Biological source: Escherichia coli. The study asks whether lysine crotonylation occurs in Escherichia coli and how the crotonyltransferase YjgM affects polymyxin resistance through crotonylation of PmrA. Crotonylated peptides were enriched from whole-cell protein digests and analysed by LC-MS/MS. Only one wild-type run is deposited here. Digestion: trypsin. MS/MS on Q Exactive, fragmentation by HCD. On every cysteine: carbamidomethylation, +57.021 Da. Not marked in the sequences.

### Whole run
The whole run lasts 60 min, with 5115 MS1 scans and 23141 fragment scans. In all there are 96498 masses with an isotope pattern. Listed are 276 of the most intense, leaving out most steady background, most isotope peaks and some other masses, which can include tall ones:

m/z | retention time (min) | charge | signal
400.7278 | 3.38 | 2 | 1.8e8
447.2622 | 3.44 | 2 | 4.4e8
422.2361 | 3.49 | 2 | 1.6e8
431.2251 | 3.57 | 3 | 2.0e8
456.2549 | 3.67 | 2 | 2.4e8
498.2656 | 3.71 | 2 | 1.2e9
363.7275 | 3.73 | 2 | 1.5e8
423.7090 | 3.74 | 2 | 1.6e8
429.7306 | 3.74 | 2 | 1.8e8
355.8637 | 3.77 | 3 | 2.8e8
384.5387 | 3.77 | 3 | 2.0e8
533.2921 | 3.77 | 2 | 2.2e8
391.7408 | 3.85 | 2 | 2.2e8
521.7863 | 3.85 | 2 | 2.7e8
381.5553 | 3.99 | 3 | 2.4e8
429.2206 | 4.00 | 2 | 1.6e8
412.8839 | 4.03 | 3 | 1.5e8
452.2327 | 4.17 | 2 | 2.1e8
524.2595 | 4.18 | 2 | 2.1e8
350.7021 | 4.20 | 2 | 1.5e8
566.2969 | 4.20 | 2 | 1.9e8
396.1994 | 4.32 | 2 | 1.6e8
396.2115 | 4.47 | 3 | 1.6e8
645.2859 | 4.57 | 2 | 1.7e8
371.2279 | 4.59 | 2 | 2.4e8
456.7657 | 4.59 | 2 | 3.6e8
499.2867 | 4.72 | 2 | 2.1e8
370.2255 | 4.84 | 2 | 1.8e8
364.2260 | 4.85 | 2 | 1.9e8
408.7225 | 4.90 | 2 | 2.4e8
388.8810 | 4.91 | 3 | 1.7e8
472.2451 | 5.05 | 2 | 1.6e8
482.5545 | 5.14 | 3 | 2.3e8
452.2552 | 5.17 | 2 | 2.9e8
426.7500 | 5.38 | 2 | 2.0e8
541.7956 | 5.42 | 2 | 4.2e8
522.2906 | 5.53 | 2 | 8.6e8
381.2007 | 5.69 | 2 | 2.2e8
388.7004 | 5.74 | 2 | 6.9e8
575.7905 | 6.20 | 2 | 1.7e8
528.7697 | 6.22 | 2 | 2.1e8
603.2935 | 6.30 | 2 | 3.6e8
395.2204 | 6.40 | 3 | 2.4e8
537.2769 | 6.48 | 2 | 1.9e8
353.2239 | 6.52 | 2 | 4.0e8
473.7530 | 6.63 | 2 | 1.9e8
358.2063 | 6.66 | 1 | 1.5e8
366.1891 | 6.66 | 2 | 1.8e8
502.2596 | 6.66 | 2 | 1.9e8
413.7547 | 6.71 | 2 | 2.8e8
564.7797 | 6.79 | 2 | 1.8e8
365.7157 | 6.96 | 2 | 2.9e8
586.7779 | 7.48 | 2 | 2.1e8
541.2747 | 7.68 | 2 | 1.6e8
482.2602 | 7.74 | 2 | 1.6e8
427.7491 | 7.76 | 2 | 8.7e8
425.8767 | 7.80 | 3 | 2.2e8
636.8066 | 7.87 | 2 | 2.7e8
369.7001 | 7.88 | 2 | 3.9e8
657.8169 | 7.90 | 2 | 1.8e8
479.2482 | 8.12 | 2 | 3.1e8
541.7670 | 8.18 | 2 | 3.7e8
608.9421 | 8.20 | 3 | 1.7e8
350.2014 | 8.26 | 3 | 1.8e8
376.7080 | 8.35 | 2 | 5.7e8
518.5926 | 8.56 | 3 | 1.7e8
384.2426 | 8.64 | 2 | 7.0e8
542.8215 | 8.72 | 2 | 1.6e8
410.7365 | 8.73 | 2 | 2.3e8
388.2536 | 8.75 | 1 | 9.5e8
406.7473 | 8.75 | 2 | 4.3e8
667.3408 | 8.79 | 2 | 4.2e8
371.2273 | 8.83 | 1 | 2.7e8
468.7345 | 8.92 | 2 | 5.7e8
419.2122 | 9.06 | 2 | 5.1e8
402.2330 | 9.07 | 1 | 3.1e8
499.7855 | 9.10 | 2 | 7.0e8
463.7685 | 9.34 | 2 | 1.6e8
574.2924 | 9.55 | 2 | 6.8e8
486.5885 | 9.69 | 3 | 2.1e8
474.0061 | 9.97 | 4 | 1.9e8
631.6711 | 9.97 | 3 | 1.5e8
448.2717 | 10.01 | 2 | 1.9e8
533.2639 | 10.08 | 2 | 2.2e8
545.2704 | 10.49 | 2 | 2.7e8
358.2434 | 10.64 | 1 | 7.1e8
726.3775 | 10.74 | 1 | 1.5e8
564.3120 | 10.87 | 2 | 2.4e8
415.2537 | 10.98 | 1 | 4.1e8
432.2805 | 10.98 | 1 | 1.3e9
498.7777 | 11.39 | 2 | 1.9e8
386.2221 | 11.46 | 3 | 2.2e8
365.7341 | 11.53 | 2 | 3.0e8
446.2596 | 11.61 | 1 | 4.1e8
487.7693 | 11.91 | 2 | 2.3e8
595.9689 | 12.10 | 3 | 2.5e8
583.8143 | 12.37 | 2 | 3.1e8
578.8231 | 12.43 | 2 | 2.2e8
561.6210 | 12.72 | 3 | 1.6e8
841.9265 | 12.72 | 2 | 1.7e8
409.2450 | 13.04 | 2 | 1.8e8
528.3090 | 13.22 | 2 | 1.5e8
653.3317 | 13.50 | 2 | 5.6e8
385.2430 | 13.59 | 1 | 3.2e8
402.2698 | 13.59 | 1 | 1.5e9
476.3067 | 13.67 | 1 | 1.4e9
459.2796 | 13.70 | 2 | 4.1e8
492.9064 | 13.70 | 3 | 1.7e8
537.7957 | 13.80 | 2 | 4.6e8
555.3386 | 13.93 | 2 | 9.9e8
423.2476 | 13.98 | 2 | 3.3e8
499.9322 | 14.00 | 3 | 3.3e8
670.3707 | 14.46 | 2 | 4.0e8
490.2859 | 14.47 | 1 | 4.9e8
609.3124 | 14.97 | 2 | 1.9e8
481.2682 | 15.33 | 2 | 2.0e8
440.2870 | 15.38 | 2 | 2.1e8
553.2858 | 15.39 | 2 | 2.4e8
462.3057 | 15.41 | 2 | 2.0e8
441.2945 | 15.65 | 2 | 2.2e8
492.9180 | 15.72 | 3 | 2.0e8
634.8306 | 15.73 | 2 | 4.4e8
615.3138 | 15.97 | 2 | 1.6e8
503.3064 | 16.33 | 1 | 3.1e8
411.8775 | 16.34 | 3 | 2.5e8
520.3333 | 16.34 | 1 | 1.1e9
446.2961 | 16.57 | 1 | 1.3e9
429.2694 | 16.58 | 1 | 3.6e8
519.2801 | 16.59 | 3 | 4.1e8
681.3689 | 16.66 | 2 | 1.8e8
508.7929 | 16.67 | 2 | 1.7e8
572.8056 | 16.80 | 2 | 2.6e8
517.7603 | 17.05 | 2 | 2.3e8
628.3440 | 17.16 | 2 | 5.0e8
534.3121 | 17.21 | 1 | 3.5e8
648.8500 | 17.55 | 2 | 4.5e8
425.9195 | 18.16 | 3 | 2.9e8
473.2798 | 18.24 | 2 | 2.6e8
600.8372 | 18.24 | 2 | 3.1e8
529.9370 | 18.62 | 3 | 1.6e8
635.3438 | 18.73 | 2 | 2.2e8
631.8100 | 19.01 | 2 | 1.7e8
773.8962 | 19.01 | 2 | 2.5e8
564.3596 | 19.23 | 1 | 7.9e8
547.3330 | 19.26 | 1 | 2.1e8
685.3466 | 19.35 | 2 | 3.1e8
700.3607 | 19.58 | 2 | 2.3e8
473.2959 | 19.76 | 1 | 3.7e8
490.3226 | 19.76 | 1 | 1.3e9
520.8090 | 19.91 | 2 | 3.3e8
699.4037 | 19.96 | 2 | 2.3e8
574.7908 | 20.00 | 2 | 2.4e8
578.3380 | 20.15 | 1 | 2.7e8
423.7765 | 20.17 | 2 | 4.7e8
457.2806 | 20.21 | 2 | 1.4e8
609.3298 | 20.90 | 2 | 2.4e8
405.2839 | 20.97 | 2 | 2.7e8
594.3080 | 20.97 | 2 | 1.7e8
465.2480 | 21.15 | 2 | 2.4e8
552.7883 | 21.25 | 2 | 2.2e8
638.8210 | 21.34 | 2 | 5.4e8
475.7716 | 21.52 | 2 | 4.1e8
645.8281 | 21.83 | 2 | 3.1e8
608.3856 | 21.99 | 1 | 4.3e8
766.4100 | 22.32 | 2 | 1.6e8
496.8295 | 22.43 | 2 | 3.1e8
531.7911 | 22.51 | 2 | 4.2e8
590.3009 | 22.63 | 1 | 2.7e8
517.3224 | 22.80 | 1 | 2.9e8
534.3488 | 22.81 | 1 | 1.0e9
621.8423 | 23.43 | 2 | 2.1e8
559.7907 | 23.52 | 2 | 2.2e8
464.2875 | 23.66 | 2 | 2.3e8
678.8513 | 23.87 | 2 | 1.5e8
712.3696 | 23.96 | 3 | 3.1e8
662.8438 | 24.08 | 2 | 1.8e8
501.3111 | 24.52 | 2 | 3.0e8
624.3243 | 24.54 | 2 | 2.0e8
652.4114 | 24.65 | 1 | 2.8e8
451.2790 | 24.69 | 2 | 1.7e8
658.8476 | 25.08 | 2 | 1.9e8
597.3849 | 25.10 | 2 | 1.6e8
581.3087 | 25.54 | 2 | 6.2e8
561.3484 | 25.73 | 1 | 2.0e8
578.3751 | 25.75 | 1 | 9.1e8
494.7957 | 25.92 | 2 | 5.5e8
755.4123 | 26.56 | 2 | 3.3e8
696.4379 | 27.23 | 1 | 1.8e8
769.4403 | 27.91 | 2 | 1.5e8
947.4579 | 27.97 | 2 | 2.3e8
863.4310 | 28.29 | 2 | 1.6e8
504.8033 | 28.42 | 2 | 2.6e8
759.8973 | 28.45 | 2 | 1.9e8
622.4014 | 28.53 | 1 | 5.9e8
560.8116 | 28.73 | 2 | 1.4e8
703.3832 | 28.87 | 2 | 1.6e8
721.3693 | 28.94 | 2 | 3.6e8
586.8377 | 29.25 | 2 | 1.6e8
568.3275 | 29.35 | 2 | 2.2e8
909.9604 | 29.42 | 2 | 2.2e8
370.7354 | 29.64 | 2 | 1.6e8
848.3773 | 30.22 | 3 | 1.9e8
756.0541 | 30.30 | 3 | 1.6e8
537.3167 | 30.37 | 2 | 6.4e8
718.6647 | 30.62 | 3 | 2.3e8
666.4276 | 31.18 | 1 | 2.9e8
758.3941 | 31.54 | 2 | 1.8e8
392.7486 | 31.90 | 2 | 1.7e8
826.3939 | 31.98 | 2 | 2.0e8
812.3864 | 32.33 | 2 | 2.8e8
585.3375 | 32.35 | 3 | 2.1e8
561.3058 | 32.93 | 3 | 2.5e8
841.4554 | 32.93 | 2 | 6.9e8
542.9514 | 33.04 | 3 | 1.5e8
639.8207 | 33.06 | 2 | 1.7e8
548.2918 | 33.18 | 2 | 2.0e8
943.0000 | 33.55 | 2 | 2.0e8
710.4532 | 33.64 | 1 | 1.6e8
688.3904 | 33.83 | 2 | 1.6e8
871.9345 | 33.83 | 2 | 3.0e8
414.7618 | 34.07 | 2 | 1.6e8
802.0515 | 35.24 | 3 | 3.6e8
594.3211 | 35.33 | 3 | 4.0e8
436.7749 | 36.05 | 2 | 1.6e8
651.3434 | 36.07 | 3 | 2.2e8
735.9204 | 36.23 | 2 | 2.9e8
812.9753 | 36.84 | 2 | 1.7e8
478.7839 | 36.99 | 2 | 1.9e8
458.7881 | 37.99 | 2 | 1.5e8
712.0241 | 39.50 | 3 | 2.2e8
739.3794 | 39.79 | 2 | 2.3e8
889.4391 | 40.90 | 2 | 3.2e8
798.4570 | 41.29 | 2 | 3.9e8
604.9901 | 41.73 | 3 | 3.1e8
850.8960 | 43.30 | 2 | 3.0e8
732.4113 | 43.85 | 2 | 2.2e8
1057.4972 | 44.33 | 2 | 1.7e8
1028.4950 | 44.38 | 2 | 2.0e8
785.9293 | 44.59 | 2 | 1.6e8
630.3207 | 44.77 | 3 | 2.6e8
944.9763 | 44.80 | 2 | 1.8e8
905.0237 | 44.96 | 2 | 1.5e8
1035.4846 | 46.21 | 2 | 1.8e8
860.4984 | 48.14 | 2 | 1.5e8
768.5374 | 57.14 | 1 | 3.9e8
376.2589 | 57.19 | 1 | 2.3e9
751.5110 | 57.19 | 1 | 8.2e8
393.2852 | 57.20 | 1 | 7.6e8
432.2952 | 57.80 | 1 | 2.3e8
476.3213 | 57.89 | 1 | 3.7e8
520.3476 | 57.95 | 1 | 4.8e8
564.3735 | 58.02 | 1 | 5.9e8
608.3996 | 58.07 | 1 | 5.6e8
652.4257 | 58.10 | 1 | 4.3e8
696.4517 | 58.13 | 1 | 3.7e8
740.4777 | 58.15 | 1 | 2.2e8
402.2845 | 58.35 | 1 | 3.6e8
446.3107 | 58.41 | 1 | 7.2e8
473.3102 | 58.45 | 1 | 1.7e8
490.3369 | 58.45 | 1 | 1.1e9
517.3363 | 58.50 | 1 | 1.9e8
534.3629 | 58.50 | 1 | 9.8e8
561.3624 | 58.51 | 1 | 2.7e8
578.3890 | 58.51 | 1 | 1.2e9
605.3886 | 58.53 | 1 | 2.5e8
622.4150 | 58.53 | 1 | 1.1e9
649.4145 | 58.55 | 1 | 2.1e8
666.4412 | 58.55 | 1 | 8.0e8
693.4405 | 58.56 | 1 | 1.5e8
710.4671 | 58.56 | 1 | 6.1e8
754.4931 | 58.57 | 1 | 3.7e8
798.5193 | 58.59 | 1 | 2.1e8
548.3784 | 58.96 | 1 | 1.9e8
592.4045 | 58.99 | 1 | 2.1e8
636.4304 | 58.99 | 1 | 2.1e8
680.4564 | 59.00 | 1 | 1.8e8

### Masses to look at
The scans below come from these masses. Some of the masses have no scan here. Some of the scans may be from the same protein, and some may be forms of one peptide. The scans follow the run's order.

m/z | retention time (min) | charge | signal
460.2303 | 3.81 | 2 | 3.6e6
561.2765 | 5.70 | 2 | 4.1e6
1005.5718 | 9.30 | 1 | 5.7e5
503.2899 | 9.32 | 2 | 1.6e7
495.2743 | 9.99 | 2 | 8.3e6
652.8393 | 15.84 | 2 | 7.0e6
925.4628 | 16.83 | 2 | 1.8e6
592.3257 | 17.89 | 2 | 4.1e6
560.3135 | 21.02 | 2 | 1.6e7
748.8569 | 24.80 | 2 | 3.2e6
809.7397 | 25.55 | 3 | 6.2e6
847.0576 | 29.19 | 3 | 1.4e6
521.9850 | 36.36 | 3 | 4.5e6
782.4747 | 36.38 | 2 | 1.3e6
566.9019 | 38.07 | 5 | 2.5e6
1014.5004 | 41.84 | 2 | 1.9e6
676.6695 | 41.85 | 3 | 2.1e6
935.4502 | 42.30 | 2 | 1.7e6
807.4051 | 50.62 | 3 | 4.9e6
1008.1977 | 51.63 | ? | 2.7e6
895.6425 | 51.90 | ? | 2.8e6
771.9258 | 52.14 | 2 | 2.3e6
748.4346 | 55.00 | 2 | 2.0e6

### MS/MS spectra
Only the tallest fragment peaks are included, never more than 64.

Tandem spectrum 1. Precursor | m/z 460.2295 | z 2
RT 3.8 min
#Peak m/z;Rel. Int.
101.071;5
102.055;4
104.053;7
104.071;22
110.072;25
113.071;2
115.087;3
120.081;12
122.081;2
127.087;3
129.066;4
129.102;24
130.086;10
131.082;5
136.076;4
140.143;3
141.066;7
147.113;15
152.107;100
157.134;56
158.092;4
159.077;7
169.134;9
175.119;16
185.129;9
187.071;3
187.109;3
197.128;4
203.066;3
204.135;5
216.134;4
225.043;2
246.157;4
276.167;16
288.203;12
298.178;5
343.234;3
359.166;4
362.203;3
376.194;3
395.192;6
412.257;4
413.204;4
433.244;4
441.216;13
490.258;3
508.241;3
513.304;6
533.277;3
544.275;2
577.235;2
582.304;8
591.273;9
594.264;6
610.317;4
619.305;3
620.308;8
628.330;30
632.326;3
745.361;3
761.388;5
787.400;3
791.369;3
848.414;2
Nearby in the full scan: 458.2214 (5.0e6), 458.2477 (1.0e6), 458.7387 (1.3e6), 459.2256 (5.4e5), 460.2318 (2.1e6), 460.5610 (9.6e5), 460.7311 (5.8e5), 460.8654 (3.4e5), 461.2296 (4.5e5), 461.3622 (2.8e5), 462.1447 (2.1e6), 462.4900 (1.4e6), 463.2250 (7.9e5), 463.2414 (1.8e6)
Candidate peptides: {"ASGK(cr)ETMK": 0.40}
Interpreted peaks: Imm-E = 102.055 | Imm-M = 104.053 | y1-H2O = 129.102 | y1-NH3 = 130.086 | a2 = 131.082 | b2-H2O = 141.066 | y1 = 147.113 | b2 = 159.077 | b4-NH3 = 395.192 | y4 = 508.241 | y6 = 761.388 | y7 = 848.414

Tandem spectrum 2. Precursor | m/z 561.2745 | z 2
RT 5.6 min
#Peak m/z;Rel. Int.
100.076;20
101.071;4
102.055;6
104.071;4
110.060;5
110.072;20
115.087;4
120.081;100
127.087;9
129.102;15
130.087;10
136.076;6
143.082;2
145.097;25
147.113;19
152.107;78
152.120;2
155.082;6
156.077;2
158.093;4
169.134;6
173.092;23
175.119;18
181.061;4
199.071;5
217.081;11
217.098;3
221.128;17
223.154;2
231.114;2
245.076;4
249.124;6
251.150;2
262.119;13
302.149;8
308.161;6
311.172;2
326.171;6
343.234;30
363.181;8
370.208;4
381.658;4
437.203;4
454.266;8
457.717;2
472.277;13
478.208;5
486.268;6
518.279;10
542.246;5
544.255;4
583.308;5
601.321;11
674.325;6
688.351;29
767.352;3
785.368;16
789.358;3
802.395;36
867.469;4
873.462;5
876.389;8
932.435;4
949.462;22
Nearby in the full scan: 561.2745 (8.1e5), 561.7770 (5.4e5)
Candidate peptides: {"ATFNSEEK(cr)K": 0.90}
Interpreted peaks: Imm-E = 102.055 | Imm-F = 120.081 | y1-H2O = 129.102 | y1-NH3 = 130.087 | a2 = 145.097 | y1 = 147.113 | b2-H2O = 155.082 | b2 = 173.092 | internal-SE-H2O = 199.071 | internal-SE = 217.081 | internal-TF-CO = 221.128 | internal-TF-H2O = 231.114 | internal-TF = 249.124 | internal-FN = 262.119 | b3-H2O = 302.149 | internal-EK(cr)-H2O = 308.161 | internal-EK(cr) = 326.171 | y2 = 343.234 | y3-H2O = 454.266 | y3 = 472.277 | internal-SEEK(cr) = 542.246 | y4-H2O = 583.308 | y4 = 601.321 | y5 = 688.351 | y6-NH3 = 785.368 | y6 = 802.395 | y7-NH3 = 932.435 | y7 = 949.462

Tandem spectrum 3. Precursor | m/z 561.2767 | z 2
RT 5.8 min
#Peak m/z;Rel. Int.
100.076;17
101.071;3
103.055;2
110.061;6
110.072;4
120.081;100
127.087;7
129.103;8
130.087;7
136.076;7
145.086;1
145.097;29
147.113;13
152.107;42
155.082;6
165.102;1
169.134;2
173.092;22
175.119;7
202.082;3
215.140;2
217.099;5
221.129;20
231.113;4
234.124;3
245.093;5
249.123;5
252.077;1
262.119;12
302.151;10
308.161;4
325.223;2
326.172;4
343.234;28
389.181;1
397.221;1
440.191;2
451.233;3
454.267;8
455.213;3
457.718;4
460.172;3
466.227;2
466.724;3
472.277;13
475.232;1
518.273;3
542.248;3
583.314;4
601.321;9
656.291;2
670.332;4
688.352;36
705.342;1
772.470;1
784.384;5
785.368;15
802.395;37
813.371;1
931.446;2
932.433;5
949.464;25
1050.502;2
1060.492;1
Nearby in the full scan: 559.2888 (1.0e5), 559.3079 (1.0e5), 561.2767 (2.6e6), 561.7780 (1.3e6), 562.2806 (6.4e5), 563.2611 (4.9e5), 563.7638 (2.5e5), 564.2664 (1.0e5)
Same precursor as scan 2 and at about the same time. The peaks in common include scan 2's b2, y1, y2, y3, y4, y5, y6 and y7.
Candidate peptides: {"ATFNSEEK(cr)K": 0.99}
Interpreted peaks: Imm-F = 120.081 | y1-H2O = 129.103 | y1-NH3 = 130.087 | a2 = 145.097 | y1 = 147.113 | b2-H2O = 155.082 | b2 = 173.092 | internal-NS = 202.082 | internal-TF-CO = 221.129 | internal-TF-H2O = 231.113 | internal-FN-CO = 234.124 | internal-TF = 249.123 | internal-FN = 262.119 | b3-H2O = 302.151 | internal-EK(cr)-H2O = 308.161 | y2-H2O = 325.223 | internal-EK(cr) = 326.172 | y2 = 343.234 | y3-H2O = 454.267 | internal-EEK(cr) = 455.213 | internal-NSEE = 460.172 | y7-H2O++ = 466.227 | y7-NH3++ = 466.724 | y3 = 472.277 | y7++ = 475.232 | internal-SEEK(cr) = 542.248 | y4-H2O = 583.314 | y4 = 601.321 | y5 = 688.352 | y6-H2O = 784.384 | y6-NH3 = 785.368 | y6 = 802.395 | y7-H2O = 931.446 | y7-NH3 = 932.433 | y7 = 949.464 | y8 = 1050.502

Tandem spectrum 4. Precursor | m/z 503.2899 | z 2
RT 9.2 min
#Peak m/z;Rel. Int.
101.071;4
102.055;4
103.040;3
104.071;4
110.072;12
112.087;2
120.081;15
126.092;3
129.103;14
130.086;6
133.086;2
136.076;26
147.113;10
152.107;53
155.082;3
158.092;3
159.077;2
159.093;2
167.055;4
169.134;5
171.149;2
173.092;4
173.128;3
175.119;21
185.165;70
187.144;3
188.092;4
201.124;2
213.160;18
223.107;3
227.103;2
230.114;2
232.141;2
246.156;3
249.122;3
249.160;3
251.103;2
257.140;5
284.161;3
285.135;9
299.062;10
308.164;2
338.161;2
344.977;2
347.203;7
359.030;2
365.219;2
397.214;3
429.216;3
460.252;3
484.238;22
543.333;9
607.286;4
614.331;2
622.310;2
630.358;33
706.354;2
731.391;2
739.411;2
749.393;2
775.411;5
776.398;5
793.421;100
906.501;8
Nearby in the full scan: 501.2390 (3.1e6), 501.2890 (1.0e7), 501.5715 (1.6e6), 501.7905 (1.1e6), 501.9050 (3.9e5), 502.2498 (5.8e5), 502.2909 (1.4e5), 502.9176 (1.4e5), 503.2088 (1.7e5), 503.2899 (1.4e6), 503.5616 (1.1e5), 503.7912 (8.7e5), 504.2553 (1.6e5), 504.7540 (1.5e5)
Candidate peptides: {"VIYSK(cr)TAR": 0.99}
Interpreted peaks: Imm-R-NH3 = 112.087 | Imm-Y = 136.076 | internal-TA-H2O = 155.082 | y1-NH3 = 158.092 | internal-TA = 173.092 | y1 = 175.119 | a2 = 185.165 | b2 = 213.160 | internal-YS-CO = 223.107 | y2 = 246.156 | internal-YS = 251.103 | internal-SK(cr) = 284.161 | y3 = 347.203 | y6++ = 397.214 | y5 = 630.358 | y6-H2O = 775.411 | y6-NH3 = 776.398 | y6 = 793.421 | y7 = 906.501

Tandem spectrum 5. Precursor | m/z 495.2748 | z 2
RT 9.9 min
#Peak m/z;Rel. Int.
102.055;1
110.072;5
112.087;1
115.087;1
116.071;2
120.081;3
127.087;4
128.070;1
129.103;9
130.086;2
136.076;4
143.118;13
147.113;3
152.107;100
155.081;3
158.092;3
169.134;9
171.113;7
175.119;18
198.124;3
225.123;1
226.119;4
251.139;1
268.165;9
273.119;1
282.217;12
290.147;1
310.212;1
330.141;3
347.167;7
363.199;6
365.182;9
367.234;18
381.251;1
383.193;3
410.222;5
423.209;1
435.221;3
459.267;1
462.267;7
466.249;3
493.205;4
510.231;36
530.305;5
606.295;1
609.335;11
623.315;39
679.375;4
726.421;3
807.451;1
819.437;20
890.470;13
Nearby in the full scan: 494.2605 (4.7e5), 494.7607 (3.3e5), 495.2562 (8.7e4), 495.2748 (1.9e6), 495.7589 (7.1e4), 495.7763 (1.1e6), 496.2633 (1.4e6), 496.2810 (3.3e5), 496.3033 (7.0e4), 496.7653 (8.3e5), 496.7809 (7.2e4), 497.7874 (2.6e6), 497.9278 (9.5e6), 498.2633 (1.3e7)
Candidate peptides: {"VAK(cr)IYGDR": 0.99}
Interpreted peaks: Imm-R-NH3 = 112.087 | Imm-Y = 136.076 | a2 = 143.118 | y1-NH3 = 158.092 | b2 = 171.113 | y1 = 175.119 | internal-AK(cr) = 268.165 | y2-NH3 = 273.119 | internal-K(cr)I-CO = 282.217 | y2 = 290.147 | internal-K(cr)I = 310.212 | y3-NH3 = 330.141 | y3 = 347.167 | b3 = 367.234 | internal-AK(cr)I = 381.251 | y6++ = 410.222 | y4-NH3 = 493.205 | y4 = 510.231 | y5-NH3 = 606.295 | y5 = 623.315 | y6 = 819.437 | y7 = 890.470

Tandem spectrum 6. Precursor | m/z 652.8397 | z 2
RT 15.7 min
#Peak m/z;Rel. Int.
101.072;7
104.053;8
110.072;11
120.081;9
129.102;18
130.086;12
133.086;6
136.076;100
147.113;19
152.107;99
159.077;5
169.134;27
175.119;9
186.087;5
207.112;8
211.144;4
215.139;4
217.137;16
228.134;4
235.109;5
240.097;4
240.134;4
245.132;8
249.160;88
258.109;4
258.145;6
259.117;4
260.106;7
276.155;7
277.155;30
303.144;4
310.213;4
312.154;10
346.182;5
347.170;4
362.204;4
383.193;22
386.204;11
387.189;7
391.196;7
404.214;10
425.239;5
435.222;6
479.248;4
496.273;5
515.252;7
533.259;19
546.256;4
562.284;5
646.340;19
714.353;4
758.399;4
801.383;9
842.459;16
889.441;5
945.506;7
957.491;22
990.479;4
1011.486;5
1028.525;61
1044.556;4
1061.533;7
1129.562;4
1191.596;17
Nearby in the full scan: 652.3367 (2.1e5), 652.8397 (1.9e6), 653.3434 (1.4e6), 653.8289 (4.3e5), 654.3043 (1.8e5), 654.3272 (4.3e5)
Candidate peptides: {"IYADK(cr)LEQEK": 0.99}
Interpreted peaks: Imm-Q = 101.072 | y1-H2O = 129.102 | y1-NH3 = 130.086 | Imm-Y = 136.076 | y1 = 147.113 | internal-YA-CO = 207.112 | internal-YA = 235.109 | internal-EQ-H2O = 240.097 | a2 = 249.160 | internal-EQ = 258.109 | y2-H2O = 258.145 | y2 = 276.155 | b2 = 277.155 | internal-K(cr)L = 310.213 | internal-DK(cr) = 312.154 | internal-ADK(cr) = 383.193 | y3-H2O = 386.204 | y3-NH3 = 387.189 | y3 = 404.214 | internal-DK(cr)L = 425.239 | y7++ = 479.248 | internal-ADK(cr)L = 496.273 | y4-H2O = 515.252 | y4 = 533.259 | internal-YADK(cr) = 546.256 | y5 = 646.340 | y6 = 842.459 | y7 = 957.491 | y8 = 1028.525 | y9 = 1191.596

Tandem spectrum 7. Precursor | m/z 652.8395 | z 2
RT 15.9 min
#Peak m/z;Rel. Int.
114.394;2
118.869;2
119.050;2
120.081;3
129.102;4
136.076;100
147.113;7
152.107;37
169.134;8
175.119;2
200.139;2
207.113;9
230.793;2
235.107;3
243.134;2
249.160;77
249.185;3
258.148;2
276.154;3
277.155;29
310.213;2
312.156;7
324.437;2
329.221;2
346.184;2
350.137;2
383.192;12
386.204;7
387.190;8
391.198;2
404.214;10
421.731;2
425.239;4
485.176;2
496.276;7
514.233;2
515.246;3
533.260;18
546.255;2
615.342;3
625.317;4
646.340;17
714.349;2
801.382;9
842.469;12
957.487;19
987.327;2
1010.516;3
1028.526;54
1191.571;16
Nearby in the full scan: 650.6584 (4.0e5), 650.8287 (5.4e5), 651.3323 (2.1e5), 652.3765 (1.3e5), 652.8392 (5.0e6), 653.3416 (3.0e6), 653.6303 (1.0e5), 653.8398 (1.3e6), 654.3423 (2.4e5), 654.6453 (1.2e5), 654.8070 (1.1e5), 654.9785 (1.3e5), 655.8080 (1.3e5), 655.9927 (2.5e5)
Same precursor as scan 6 and at about the same time. Shared peaks include that scan's y1, y2, y3, y4, y5, y6, y7 and y8.
Candidate peptides: {"IYADK(cr)LEQEK": 0.99}
Interpreted peaks: y1-H2O = 129.102 | Imm-Y = 136.076 | y1 = 147.113 | internal-YA-CO = 207.113 | internal-YA = 235.107 | internal-LE = 243.134 | a2 = 249.160 | y2-H2O = 258.148 | y2 = 276.154 | b2 = 277.155 | internal-K(cr)L = 310.213 | internal-DK(cr) = 312.156 | internal-YAD = 350.137 | internal-ADK(cr) = 383.192 | y3-H2O = 386.204 | y3-NH3 = 387.190 | y3 = 404.214 | y6++ = 421.731 | internal-DK(cr)L = 425.239 | internal-ADK(cr)L = 496.276 | y4-H2O = 515.246 | y4 = 533.260 | internal-YADK(cr) = 546.255 | y5 = 646.340 | y6 = 842.469 | y7 = 957.487 | y8-H2O = 1010.516 | y8 = 1028.526

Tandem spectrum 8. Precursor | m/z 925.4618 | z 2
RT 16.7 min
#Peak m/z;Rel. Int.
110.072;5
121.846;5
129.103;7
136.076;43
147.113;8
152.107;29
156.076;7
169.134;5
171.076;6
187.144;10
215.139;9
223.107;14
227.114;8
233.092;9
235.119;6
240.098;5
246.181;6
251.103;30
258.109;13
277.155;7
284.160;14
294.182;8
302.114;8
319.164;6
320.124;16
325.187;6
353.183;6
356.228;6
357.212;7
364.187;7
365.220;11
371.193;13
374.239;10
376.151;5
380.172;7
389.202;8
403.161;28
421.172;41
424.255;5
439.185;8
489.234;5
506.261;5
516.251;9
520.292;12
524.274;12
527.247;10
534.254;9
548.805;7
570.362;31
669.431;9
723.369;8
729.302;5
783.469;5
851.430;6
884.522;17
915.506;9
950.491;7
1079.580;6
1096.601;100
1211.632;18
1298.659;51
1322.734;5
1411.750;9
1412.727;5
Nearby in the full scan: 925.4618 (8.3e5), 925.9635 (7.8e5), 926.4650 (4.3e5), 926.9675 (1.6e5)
Candidate peptides: {"YSSTISDPDTNVK(cr)QVK": 0.99}
Interpreted peaks: y1-H2O = 129.103 | Imm-Y = 136.076 | y1 = 147.113 | internal-TI-CO = 187.144 | internal-TI = 215.139 | a2 = 223.107 | b2-H2O = 233.092 | y2 = 246.181 | b2 = 251.103 | b3-H2O = 320.124 | internal-K(cr)Q = 325.187 | y3-H2O = 356.228 | y3-NH3 = 357.212 | y3 = 374.239 | internal-SSTI = 389.202 | b4-H2O = 421.172 | internal-VK(cr)Q = 424.255 | b4 = 439.185 | internal-PDTNV = 527.247 | b5-H2O = 534.254 | y9++ = 548.805 | y4 = 570.362 | y5 = 669.431 | internal-PDTNVK(cr) = 723.369 | y6 = 783.469 | y7 = 884.522 | y9-NH3 = 1079.580 | y9 = 1096.601 | y10 = 1211.632 | y11 = 1298.659 | y12 = 1411.750

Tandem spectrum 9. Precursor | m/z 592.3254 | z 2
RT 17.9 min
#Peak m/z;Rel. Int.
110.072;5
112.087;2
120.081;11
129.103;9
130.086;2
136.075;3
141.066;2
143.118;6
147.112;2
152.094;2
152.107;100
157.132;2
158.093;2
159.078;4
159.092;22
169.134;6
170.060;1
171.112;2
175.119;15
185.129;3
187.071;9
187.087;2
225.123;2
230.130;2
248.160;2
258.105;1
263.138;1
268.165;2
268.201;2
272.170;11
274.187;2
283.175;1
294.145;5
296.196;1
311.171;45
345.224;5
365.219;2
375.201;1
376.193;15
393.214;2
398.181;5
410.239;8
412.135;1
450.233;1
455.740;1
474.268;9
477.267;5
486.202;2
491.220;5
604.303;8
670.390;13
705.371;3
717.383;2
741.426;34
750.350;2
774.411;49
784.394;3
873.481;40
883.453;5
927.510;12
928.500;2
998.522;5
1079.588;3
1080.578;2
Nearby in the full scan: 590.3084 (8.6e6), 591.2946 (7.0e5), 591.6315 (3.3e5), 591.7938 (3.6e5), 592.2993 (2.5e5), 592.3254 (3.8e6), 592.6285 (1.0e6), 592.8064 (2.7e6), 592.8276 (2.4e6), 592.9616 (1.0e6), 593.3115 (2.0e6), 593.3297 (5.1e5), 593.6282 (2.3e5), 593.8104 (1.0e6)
Candidate peptides: {"NK(cr)VGLLDNSR": 0.99}
Interpreted peaks: Imm-R-NH3 = 112.087 | y1-NH3 = 158.093 | y1 = 175.119 | a2 = 283.175 | b2-NH3 = 294.145 | b2 = 311.171 | y3 = 376.193 | b3-NH3 = 393.214 | b3 = 410.239 | b4-NH3 = 450.233 | y4 = 491.220 | y5 = 604.303 | y6 = 717.383 | y7 = 774.411 | y8 = 873.481

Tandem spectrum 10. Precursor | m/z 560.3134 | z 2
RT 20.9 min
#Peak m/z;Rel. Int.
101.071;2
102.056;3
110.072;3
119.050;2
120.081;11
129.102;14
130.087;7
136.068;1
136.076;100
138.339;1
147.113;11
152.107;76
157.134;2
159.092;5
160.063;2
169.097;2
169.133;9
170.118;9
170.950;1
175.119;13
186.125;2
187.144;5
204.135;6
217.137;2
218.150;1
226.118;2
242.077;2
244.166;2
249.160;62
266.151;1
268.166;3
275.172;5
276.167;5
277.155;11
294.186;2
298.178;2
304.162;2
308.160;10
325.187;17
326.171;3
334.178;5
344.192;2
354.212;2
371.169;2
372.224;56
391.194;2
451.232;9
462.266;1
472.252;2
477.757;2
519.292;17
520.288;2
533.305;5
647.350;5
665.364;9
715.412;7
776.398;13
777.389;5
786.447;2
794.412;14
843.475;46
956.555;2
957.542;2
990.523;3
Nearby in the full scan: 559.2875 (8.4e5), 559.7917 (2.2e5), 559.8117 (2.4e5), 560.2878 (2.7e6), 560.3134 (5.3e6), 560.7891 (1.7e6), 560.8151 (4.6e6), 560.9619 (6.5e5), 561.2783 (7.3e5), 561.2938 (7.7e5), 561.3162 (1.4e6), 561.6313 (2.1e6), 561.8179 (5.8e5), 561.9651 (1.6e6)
Candidate peptides: {"YLGAK(cr)FPGAK": 0.99}
Interpreted peaks: Imm-F = 120.081 | y1-H2O = 129.102 | y1-NH3 = 130.087 | Imm-Y = 136.076 | y1 = 147.113 | y2 = 218.150 | internal-PGA = 226.118 | a2 = 249.160 | internal-AK(cr) = 268.166 | y3 = 275.172 | b2 = 277.155 | internal-GAK(cr) = 325.187 | b3 = 334.178 | y4-H2O = 354.212 | y4 = 372.224 | internal-GAK(cr)F = 472.252 | y5 = 519.292 | y6 = 715.412 | y7 = 786.447 | y8 = 843.475 | y9 = 956.555

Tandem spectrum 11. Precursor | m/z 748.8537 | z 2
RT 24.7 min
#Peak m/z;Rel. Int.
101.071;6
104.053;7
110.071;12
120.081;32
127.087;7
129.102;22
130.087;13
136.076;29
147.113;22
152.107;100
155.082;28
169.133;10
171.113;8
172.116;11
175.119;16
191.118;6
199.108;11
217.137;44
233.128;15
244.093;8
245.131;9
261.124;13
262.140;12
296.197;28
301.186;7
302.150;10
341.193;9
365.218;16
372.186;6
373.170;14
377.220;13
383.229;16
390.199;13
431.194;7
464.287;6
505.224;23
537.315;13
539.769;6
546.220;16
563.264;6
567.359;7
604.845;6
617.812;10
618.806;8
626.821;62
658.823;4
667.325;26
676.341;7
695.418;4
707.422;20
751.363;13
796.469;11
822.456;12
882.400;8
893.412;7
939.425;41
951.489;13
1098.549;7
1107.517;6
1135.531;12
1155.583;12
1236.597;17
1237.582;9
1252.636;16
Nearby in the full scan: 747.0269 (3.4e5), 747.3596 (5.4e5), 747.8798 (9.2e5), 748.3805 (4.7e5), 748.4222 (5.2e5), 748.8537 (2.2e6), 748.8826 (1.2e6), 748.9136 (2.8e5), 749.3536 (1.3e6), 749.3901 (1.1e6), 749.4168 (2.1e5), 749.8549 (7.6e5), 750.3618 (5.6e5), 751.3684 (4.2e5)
Candidate peptides: {"YPTK(cr)GMFVDQDK": 0.90}
Interpreted peaks: Imm-Q = 101.071 | Imm-M = 104.053 | Imm-F = 120.081 | y1-H2O = 129.102 | y1-NH3 = 130.087 | Imm-Y = 136.076 | y1 = 147.113 | a2 = 233.128 | b2 = 261.124 | y2 = 262.140 | y3-H2O = 372.186 | y3-NH3 = 373.170 | y3 = 390.199 | y4 = 505.224 | y10++ = 618.806 | y11-NH3++ = 658.823 | y11++ = 667.325 | y6 = 751.363 | y7 = 882.400 | b7 = 893.412 | y8 = 939.425 | b9 = 1107.517 | y9 = 1135.531 | y10 = 1236.597

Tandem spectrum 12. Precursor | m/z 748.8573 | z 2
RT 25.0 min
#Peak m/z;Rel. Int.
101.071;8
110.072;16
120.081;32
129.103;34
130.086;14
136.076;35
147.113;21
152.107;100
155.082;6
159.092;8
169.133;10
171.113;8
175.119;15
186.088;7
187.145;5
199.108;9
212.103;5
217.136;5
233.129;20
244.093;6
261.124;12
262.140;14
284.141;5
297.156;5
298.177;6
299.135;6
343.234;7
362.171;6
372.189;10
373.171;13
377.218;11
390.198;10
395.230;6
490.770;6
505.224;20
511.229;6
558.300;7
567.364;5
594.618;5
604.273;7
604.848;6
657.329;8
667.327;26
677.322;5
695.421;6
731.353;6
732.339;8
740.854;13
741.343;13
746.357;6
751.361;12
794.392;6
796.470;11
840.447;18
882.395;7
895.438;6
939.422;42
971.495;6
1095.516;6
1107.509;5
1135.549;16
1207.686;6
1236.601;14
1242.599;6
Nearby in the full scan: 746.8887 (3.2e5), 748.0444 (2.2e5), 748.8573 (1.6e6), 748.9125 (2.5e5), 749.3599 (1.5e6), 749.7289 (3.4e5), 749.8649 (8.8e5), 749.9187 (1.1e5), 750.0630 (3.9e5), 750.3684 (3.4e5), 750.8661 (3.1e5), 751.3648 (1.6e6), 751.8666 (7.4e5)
The same precursor as scan 11 and at about the same time. The peaks in common include that scan's y3, y4, y6, y7, y8, y9, y10 and y11++.
Candidate peptides: {"YPTK(cr)GMFVDQDK": 0.99}
Interpreted peaks: Imm-Q = 101.071 | Imm-F = 120.081 | y1-H2O = 129.103 | y1-NH3 = 130.086 | Imm-Y = 136.076 | y1 = 147.113 | internal-PT-CO = 171.113 | internal-PT = 199.108 | a2 = 233.129 | internal-DQ = 244.093 | b2 = 261.124 | y2 = 262.140 | internal-TK(cr) = 298.177 | b3 = 362.171 | y3-H2O = 372.189 | y3-NH3 = 373.171 | internal-PTK(cr)-H2O = 377.218 | y3 = 390.198 | internal-PTK(cr) = 395.230 | y4 = 505.224 | b4 = 558.300 | y11++ = 667.327 | b6 = 746.357 | y6 = 751.361 | y7 = 882.395 | y8 = 939.422 | b9 = 1107.509 | y9 = 1135.549 | y10 = 1236.601

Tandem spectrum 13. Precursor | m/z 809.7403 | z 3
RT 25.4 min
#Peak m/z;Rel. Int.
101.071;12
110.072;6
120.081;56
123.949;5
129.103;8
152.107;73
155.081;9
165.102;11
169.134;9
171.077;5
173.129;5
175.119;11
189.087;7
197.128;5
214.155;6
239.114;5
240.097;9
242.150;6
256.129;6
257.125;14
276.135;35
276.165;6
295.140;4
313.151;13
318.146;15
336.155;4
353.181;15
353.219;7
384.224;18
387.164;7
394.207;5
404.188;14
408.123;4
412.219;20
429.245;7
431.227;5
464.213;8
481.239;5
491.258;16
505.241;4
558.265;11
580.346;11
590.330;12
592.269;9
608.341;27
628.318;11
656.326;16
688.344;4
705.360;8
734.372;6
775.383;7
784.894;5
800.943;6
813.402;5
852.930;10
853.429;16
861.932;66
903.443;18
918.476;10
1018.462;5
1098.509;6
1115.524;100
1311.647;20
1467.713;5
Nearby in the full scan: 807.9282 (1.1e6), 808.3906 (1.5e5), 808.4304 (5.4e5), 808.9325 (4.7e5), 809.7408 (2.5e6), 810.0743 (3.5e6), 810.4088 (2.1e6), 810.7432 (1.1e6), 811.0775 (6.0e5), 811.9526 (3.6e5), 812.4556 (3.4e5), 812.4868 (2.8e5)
Candidate peptides: {"STFQQLPGTGVK(cr)PDQFHSQTR": 0.99}
Interpreted peaks: Imm-Q = 101.071 | Imm-H = 110.072 | Imm-F = 120.081 | internal-PG = 155.081 | b2-H2O = 171.077 | y1 = 175.119 | b2 = 189.087 | internal-QL-CO = 214.155 | internal-QL = 242.150 | internal-PGT = 256.129 | internal-QQ = 257.125 | internal-FQ = 276.135 | y2 = 276.165 | internal-PGTG = 313.151 | b3-H2O = 318.146 | b3 = 336.155 | internal-GVK(cr) = 353.219 | internal-PGTGV = 412.219 | b4 = 464.213 | y4 = 491.258 | internal-TFQQ = 505.241 | y9++ = 558.265 | b5 = 592.269 | internal-PGTGVK(cr) = 608.341 | y5 = 628.318 | y10++ = 656.326 | b6 = 705.360 | y12++ = 734.372 | y6 = 775.383 | y13++ = 784.894 | y14++ = 813.402 | y15-H2O++ = 852.930 | y15-NH3++ = 853.429 | y15++ = 861.932 | y7 = 903.443 | y16++ = 918.476 | y8 = 1018.462 | y9-NH3 = 1098.509 | y9 = 1115.524 | y10 = 1311.647

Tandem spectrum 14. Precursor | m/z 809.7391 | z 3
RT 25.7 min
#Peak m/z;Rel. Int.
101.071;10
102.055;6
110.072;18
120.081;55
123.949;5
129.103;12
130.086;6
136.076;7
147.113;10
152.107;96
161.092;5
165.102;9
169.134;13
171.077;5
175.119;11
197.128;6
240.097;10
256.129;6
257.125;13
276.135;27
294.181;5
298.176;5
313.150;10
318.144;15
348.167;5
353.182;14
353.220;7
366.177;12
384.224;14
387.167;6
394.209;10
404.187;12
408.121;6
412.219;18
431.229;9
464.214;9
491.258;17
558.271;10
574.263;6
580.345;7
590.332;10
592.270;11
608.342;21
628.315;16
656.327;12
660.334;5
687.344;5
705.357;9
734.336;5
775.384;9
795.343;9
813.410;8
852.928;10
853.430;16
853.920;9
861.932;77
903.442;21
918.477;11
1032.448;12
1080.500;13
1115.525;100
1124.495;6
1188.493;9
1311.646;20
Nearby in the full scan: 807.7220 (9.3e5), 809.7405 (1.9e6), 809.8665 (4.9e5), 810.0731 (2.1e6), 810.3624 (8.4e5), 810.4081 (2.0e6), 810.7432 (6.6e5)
The same precursor as scan 13 and at about the same time. Recurring here: that scan's y7, y9, y9++, y10, y10++, y14++, y15++ and y16++.
Candidate peptides: {"STFQQLPGTGVK(cr)PDQFHSQTR": 0.99}
Interpreted peaks: Imm-Q = 101.071 | Imm-H = 110.072 | Imm-F = 120.081 | a2 = 161.092 | b2-H2O = 171.077 | y1 = 175.119 | internal-PGT = 256.129 | internal-QQ = 257.125 | internal-FQ = 276.135 | internal-K(cr)P = 294.181 | internal-PGTG = 313.150 | b3-H2O = 318.144 | internal-GVK(cr) = 353.220 | internal-PGTGV = 412.219 | b4 = 464.214 | y4 = 491.258 | y9++ = 558.271 | b5-H2O = 574.263 | b5 = 592.270 | internal-PGTGVK(cr) = 608.342 | y5 = 628.315 | y10++ = 656.327 | b6-H2O = 687.344 | b6 = 705.357 | y6 = 775.384 | y14++ = 813.410 | y15-H2O++ = 852.928 | y15-H2O++ 13C = 853.430 | y15++ = 861.932 | y7 = 903.442 | y16++ = 918.477 | y9 = 1115.525 | y10 = 1311.646

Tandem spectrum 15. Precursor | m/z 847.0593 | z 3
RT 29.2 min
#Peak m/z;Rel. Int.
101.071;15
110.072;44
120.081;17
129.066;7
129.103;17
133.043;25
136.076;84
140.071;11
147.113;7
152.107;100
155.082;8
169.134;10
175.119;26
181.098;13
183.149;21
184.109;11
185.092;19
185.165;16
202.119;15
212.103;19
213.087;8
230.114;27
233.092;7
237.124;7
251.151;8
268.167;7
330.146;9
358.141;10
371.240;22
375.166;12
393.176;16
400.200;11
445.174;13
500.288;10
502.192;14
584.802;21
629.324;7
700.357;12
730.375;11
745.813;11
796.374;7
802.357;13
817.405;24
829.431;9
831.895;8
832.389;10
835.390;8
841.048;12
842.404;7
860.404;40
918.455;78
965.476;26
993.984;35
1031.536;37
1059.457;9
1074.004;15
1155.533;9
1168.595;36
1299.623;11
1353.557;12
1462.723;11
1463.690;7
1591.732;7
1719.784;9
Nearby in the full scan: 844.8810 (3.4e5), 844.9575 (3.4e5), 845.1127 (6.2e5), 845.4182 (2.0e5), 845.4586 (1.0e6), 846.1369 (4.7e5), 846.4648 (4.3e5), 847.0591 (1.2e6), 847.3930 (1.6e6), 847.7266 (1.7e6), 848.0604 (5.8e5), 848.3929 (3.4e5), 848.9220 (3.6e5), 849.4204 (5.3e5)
Candidate peptides: {"QTYCGPIGAEYMHITSTEEK(cr)R": 0.99}
Interpreted peaks: a1 = 101.071 | Imm-H = 110.072 | internal-GA = 129.066 | Imm-C(cam) = 133.043 | Imm-Y = 136.076 | internal-GP = 155.082 | y1 = 175.119 | a2 = 202.119 | b2-H2O = 212.103 | b2-NH3 = 213.087 | b2 = 230.114 | internal-HI = 251.151 | internal-GPI = 268.167 | y2 = 371.240 | b3-H2O = 375.166 | b3 = 393.176 | y6-H2O++ = 400.200 | y3 = 500.288 | y9++ = 584.802 | y4 = 629.324 | y5 = 730.375 | b13-H2O++ = 745.813 | y12++ = 796.374 | b7-H2O = 802.357 | y6 = 817.405 | y13++ = 831.895 | p-H2O+++ = 841.048 | y14++ = 860.404 | y7 = 918.455 | y16++ = 965.476 | y17++ = 993.984 | y8 = 1031.536 | b10-H2O = 1059.457 | y18++ = 1074.004 | y19++ = 1155.533 | y9 = 1168.595 | b12-H2O = 1353.557 | y12 = 1591.732 | y14 = 1719.784

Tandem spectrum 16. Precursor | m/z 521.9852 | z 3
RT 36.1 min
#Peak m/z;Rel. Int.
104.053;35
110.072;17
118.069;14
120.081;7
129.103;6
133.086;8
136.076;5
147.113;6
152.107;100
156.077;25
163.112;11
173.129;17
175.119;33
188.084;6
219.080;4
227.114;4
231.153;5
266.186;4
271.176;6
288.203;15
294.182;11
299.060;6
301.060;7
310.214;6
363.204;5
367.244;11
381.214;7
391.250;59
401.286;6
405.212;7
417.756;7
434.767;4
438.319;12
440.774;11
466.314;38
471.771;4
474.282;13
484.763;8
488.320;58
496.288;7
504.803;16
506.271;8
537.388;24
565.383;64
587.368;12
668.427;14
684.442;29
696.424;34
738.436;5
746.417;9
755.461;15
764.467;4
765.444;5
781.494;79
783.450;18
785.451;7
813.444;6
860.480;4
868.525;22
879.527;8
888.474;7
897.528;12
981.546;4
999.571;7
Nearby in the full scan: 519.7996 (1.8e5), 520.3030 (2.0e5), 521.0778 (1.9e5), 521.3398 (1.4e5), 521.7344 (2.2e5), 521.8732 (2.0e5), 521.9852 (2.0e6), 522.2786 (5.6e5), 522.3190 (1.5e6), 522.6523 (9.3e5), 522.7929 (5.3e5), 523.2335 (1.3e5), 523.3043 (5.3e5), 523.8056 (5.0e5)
Candidate peptides: {"RPLVVMSPK(cr)SLLR": 0.99}
Interpreted peaks: Imm-M = 104.053 | y1 = 175.119 | internal-MS = 219.080 | internal-PK(cr)-CO = 266.186 | y2-NH3 = 271.176 | y2 = 288.203 | internal-PK(cr) = 294.182 | internal-PLV = 310.214 | internal-SPK(cr)-H2O = 363.204 | b3 = 367.244 | internal-SPK(cr) = 381.214 | y6++ = 391.250 | y3 = 401.286 | y7++ = 434.767 | a4 = 438.319 | b4 = 466.314 | y4 = 488.320 | a5 = 537.388 | b5 = 565.383 | a6 = 668.427 | y5 = 684.442 | b6 = 696.424 | a7 = 755.461 | y6-NH3 = 764.467 | b7-H2O = 765.444 | y6 = 781.494 | b7 = 783.450 | y7 = 868.525 | y8 = 999.571

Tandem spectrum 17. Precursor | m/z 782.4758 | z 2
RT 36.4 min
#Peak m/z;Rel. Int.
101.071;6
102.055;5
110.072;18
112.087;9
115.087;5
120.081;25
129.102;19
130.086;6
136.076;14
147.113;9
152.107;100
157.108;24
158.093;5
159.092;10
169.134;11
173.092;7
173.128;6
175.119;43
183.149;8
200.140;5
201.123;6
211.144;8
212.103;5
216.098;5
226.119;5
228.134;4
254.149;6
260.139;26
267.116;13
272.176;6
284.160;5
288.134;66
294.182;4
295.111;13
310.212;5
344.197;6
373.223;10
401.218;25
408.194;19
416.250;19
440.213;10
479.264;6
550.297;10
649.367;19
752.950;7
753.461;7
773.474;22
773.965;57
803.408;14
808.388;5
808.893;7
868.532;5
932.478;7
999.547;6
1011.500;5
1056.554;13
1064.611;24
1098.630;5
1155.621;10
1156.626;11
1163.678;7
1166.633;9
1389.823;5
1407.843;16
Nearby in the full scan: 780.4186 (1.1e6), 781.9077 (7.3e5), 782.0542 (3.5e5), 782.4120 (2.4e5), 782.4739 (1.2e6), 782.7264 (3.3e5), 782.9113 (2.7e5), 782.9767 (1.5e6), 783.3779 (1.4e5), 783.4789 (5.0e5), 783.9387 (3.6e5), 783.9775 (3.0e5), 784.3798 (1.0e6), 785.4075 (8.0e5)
Candidate peptides: {"RPLVVMSPK(cr)SLLR": 0.99}
Interpreted peaks: Imm-R-NH3 = 112.087 | y1-H2O = 157.108 | y1-NH3 = 158.093 | y1 = 175.119 | p-H2O++ = 773.474 | p-NH3++ = 773.965 | y7 = 868.532 | y8 = 999.547 | y9 = 1098.630 | b10 = 1163.678 | b12 = 1389.823 | y12 = 1407.843

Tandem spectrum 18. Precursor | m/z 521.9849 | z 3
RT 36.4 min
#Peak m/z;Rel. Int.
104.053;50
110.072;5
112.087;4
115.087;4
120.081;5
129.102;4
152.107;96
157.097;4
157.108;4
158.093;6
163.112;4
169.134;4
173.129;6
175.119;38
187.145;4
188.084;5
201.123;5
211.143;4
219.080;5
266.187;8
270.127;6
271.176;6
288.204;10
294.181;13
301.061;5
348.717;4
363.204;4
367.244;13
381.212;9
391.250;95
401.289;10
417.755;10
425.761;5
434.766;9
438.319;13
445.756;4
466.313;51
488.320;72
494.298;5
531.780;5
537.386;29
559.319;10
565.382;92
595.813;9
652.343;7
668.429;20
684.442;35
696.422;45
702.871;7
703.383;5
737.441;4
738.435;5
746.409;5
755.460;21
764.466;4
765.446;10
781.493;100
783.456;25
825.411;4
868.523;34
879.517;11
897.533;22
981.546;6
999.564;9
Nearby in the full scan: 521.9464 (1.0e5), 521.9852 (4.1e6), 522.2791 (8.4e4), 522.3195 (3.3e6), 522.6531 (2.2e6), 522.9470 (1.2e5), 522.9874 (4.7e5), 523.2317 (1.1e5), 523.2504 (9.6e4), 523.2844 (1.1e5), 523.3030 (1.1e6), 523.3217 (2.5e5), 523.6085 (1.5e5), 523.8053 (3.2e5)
The same precursor as scan 16 and at about the same time. Recurring here: that scan's y3, y4, y5, y6, y6++, y7, y7++ and y8.
Candidate peptides: {"RPLVVMSPK(cr)SLLR": 0.99}
Interpreted peaks: Imm-M = 104.053 | Imm-R-NH3 = 112.087 | y1-H2O = 157.108 | y1-NH3 = 158.093 | internal-SL-CO = 173.129 | y1 = 175.119 | internal-SL = 201.123 | internal-PL = 211.143 | internal-MS = 219.080 | internal-PK(cr)-CO = 266.187 | y2-NH3 = 271.176 | y2 = 288.204 | internal-PK(cr) = 294.181 | b6++ = 348.717 | internal-SPK(cr)-H2O = 363.204 | b3 = 367.244 | internal-SPK(cr) = 381.212 | y6++ = 391.250 | y3 = 401.289 | y7-H2O++ = 425.761 | y7++ = 434.766 | a4 = 438.319 | b4 = 466.313 | y4 = 488.320 | internal-PK(cr)SL = 494.298 | a5 = 537.386 | b5 = 565.382 | a6 = 668.429 | y5 = 684.442 | b6 = 696.422 | a7 = 755.460 | y6-NH3 = 764.466 | b7-H2O = 765.446 | y6 = 781.493 | b7 = 783.456 | y7 = 868.523 | y8-H2O = 981.546 | y8 = 999.564

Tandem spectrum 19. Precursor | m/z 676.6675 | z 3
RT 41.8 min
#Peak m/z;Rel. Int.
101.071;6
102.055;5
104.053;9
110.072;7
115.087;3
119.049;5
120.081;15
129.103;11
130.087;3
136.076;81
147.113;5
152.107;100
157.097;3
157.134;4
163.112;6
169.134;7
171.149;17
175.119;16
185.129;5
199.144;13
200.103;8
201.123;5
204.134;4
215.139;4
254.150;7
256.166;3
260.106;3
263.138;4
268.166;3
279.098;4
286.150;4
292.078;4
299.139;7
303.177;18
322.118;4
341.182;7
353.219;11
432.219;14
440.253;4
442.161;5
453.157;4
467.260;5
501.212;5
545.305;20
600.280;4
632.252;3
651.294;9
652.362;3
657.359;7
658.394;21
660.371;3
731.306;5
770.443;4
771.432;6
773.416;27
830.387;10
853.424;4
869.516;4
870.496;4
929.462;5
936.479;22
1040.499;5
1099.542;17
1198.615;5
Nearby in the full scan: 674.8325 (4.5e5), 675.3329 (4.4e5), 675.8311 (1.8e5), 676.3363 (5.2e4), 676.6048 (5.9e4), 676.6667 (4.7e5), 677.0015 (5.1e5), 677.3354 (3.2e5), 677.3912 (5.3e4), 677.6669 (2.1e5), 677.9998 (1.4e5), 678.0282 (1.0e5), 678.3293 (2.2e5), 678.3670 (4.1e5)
Candidate peptides: {"VVMCSGK(cr)VYYDLLEQR": 0.99}
Interpreted peaks: Imm-Q = 101.071 | Imm-E = 102.055 | Imm-M = 104.053 | Imm-Y = 136.076 | a2 = 171.149 | y1 = 175.119 | b2 = 199.144 | internal-GK(cr) = 254.150 | internal-VY = 263.138 | internal-YD = 279.098 | y2-NH3 = 286.150 | internal-MC = 292.078 | y2 = 303.177 | internal-SGK(cr) = 341.182 | internal-GK(cr)V = 353.219 | y3 = 432.219 | internal-SGK(cr)V = 440.253 | internal-YYD = 442.161 | internal-CSGK(cr) = 501.212 | y4 = 545.305 | y5 = 658.394 | y6 = 773.416 | b7 = 830.387 | b8 = 929.462 | y7 = 936.479 | y8 = 1099.542 | y9 = 1198.615

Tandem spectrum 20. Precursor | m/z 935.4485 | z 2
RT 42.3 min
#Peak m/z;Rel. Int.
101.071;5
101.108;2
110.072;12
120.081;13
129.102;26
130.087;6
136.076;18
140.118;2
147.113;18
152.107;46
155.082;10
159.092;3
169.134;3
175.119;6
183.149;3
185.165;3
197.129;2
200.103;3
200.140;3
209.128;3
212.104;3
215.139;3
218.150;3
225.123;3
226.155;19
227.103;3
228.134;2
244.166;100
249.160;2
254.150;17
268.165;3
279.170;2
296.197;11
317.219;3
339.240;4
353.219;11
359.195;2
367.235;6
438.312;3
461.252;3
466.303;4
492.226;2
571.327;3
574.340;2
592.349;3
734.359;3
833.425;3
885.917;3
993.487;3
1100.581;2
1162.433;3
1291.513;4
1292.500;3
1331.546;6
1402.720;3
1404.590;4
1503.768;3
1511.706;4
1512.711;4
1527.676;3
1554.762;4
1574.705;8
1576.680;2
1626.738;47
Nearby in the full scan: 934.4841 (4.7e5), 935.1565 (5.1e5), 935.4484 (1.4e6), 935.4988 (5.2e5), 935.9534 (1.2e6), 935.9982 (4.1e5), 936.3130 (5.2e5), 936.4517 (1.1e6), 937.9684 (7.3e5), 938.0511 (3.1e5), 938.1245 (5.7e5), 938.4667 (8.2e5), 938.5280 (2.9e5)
Candidate peptides: no reliable match

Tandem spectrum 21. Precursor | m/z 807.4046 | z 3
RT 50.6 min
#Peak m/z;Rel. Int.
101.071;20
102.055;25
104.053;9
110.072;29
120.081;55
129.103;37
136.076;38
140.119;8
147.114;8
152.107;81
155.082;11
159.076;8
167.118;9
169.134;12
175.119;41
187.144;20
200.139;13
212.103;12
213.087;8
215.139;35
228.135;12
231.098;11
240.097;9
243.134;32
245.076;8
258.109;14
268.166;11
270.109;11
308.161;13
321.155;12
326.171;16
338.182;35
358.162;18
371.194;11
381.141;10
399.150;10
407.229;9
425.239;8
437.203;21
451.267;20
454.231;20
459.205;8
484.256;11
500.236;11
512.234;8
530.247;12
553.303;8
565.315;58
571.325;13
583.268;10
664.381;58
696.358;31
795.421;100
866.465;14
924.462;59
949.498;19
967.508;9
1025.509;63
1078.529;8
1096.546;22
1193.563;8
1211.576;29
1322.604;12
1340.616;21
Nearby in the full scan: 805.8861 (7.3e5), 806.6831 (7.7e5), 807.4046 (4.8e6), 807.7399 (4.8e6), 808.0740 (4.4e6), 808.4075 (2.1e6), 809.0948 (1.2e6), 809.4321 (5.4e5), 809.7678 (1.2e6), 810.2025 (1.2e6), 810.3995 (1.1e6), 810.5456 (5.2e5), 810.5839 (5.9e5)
Candidate peptides: {"LEQEK(cr)VATLEDATEMVNLYR": 0.99}
Interpreted peaks: Imm-Q = 101.071 | Imm-E = 102.055 | Imm-M = 104.053 | Imm-Y = 136.076 | y1 = 175.119 | internal-NL-CO = 200.139 | internal-TE-H2O = 213.087 | a2 = 215.139 | internal-NL = 228.135 | internal-TE = 231.098 | internal-EQ-H2O = 240.097 | b2 = 243.134 | internal-ED = 245.076 | internal-EQ = 258.109 | internal-EK(cr)-H2O = 308.161 | y2-NH3 = 321.155 | internal-EK(cr) = 326.171 | y2 = 338.182 | internal-LED = 358.162 | b3 = 371.194 | internal-EK(cr)V-H2O = 407.229 | internal-EK(cr)V = 425.239 | y3 = 451.267 | internal-QEK(cr) = 454.231 | b8++ = 484.256 | b4 = 500.236 | y4 = 565.315 | y5 = 664.381 | b5 = 696.358 | b6 = 795.421 | b7 = 866.465 | y7 = 924.462 | b8-H2O = 949.498 | b8 = 967.508 | y8 = 1025.509 | y9-H2O = 1078.529 | y9 = 1096.546 | y10-H2O = 1193.563 | y10 = 1211.576 | y11-H2O = 1322.604 | y11 = 1340.616

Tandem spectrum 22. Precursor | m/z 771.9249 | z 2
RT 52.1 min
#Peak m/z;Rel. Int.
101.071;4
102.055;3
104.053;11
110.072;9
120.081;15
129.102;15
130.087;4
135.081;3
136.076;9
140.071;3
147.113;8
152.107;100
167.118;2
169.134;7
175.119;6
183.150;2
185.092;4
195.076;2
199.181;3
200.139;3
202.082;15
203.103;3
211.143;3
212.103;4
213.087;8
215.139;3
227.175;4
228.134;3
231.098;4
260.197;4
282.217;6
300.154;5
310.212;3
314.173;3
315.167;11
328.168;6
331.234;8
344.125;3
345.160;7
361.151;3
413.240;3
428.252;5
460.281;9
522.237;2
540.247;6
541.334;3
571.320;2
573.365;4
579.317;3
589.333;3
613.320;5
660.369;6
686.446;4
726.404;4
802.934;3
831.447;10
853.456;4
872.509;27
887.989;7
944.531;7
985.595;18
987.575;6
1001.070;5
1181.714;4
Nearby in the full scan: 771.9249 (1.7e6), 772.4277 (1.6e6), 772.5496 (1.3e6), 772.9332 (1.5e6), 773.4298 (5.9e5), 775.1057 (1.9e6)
Candidate peptides: {"ETMK(cr)LGELLEALK": 0.99}
Interpreted peaks: a1 = 102.055 | Imm-M = 104.053 | y1-H2O = 129.102 | y1-NH3 = 130.087 | y1 = 147.113 | a2 = 203.103 | b2-H2O = 213.087 | b2 = 231.098 | y2 = 260.197 | internal-LGE = 300.154 | internal-LEA = 314.173 | y3 = 331.234 | b3-H2O = 344.125 | internal-LGEL = 413.240 | y4 = 460.281 | b4-H2O = 540.247 | y5 = 573.365 | y6 = 686.446 | y8 = 872.509 | y9 = 985.595 | y10 = 1181.714

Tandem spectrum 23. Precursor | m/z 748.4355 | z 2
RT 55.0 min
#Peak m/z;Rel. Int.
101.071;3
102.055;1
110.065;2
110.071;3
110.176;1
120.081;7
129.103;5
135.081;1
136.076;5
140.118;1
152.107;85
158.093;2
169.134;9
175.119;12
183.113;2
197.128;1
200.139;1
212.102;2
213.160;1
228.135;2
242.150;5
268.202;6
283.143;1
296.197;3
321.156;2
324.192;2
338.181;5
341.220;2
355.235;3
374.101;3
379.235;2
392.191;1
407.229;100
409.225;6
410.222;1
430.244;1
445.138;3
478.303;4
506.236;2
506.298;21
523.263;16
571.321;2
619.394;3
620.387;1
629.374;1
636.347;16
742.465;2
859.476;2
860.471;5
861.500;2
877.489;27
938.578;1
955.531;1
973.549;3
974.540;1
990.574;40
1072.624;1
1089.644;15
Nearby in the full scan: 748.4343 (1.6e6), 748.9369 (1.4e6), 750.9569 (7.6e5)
Candidate peptides: {"(pyro)-QVK(cr)VLQLINAYR": 0.99}
Interpreted peaks: Imm-Q = 101.071 | Imm-Y = 136.076 | y1-NH3 = 158.093 | y1 = 175.119 | a2 = 183.113 | internal-IN-CO = 200.139 | internal-VL = 213.160 | internal-IN = 228.135 | internal-LQ = 242.150 | internal-VK(cr)-CO = 268.202 | internal-VK(cr) = 296.197 | y2-NH3 = 321.156 | y2 = 338.181 | internal-VLQ = 341.220 | internal-LQL = 355.235 | a3 = 379.235 | y3-NH3 = 392.191 | b3 = 407.229 | b8-H2O++ = 478.303 | y4-NH3 = 506.236 | b4 = 506.298 | y4 = 523.263 | y5 = 636.347 | y7-NH3 = 860.471 | y7 = 877.489 | y8-NH3 = 973.549 | y8 = 990.574 | y9-NH3 = 1072.624 | y9 = 1089.644

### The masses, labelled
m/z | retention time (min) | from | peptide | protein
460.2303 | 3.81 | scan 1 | ASGK(cr)ETMK (only a guess) | sucA, if the peptide is right
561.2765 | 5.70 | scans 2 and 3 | ATFNSEEK(cr)K | sucA
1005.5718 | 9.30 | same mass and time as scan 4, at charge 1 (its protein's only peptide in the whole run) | VIYSK(cr)TAR | ispB (rests on one peptide)
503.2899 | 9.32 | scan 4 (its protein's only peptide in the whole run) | VIYSK(cr)TAR | ispB (rests on one peptide)
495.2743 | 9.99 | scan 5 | VAK(cr)IYGDR | sucA
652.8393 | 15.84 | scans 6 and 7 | IYADK(cr)LEQEK | sucA
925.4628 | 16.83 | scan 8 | YSSTISDPDTNVK(cr)QVK | sucA
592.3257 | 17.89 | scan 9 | NK(cr)VGLLDNSR | mglA
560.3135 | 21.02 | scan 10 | YLGAK(cr)FPGAK | sucA
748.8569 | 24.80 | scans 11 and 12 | YPTK(cr)GMFVDQDK | mglA
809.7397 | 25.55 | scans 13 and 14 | STFQQLPGTGVK(cr)PDQFHSQTR | sucA
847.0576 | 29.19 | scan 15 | QTYCGPIGAEYMHITSTEEK(cr)R | sucA
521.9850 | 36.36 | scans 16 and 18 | RPLVVMSPK(cr)SLLR | sucA
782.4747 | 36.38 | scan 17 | RPLVVMSPK(cr)SLLR | sucA
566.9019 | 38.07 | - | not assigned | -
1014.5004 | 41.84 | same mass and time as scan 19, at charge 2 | VVMCSGK(cr)VYYDLLEQR | sucA
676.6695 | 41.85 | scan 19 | VVMCSGK(cr)VYYDLLEQR | sucA
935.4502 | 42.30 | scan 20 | not assigned | -
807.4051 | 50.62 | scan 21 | LEQEK(cr)VATLEDATEMVNLYR | sucA
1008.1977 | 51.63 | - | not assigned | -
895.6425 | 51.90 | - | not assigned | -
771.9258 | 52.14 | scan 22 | ETMK(cr)LGELLEALK | sucA
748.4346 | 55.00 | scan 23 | (pyro)-QVK(cr)VLQLINAYR | sucA

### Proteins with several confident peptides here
- Scans 2, 3, 5, 6, 7, 8, 10, 13, 14, 15, 16, 17, 18, 19, 21, 22 and 23: 12 peptides of 2-oxoglutarate dehydrogenase E1 component (sucA, P0AFG5). These scans cover residues 43-63, 76-100, 149-182, 193-201, 216-225, 486-510, 574-581, 771-783 and 817-832 of its 933 residues. Scan 1 may belong here too.
- Scans 9, 11 and 12: 2 peptides of Galactose/methyl galactoside import ATP-binding protein MglA (mglA, Q8X5D9). These scans cover residues 114-125 and 372-381 of its 506 residues.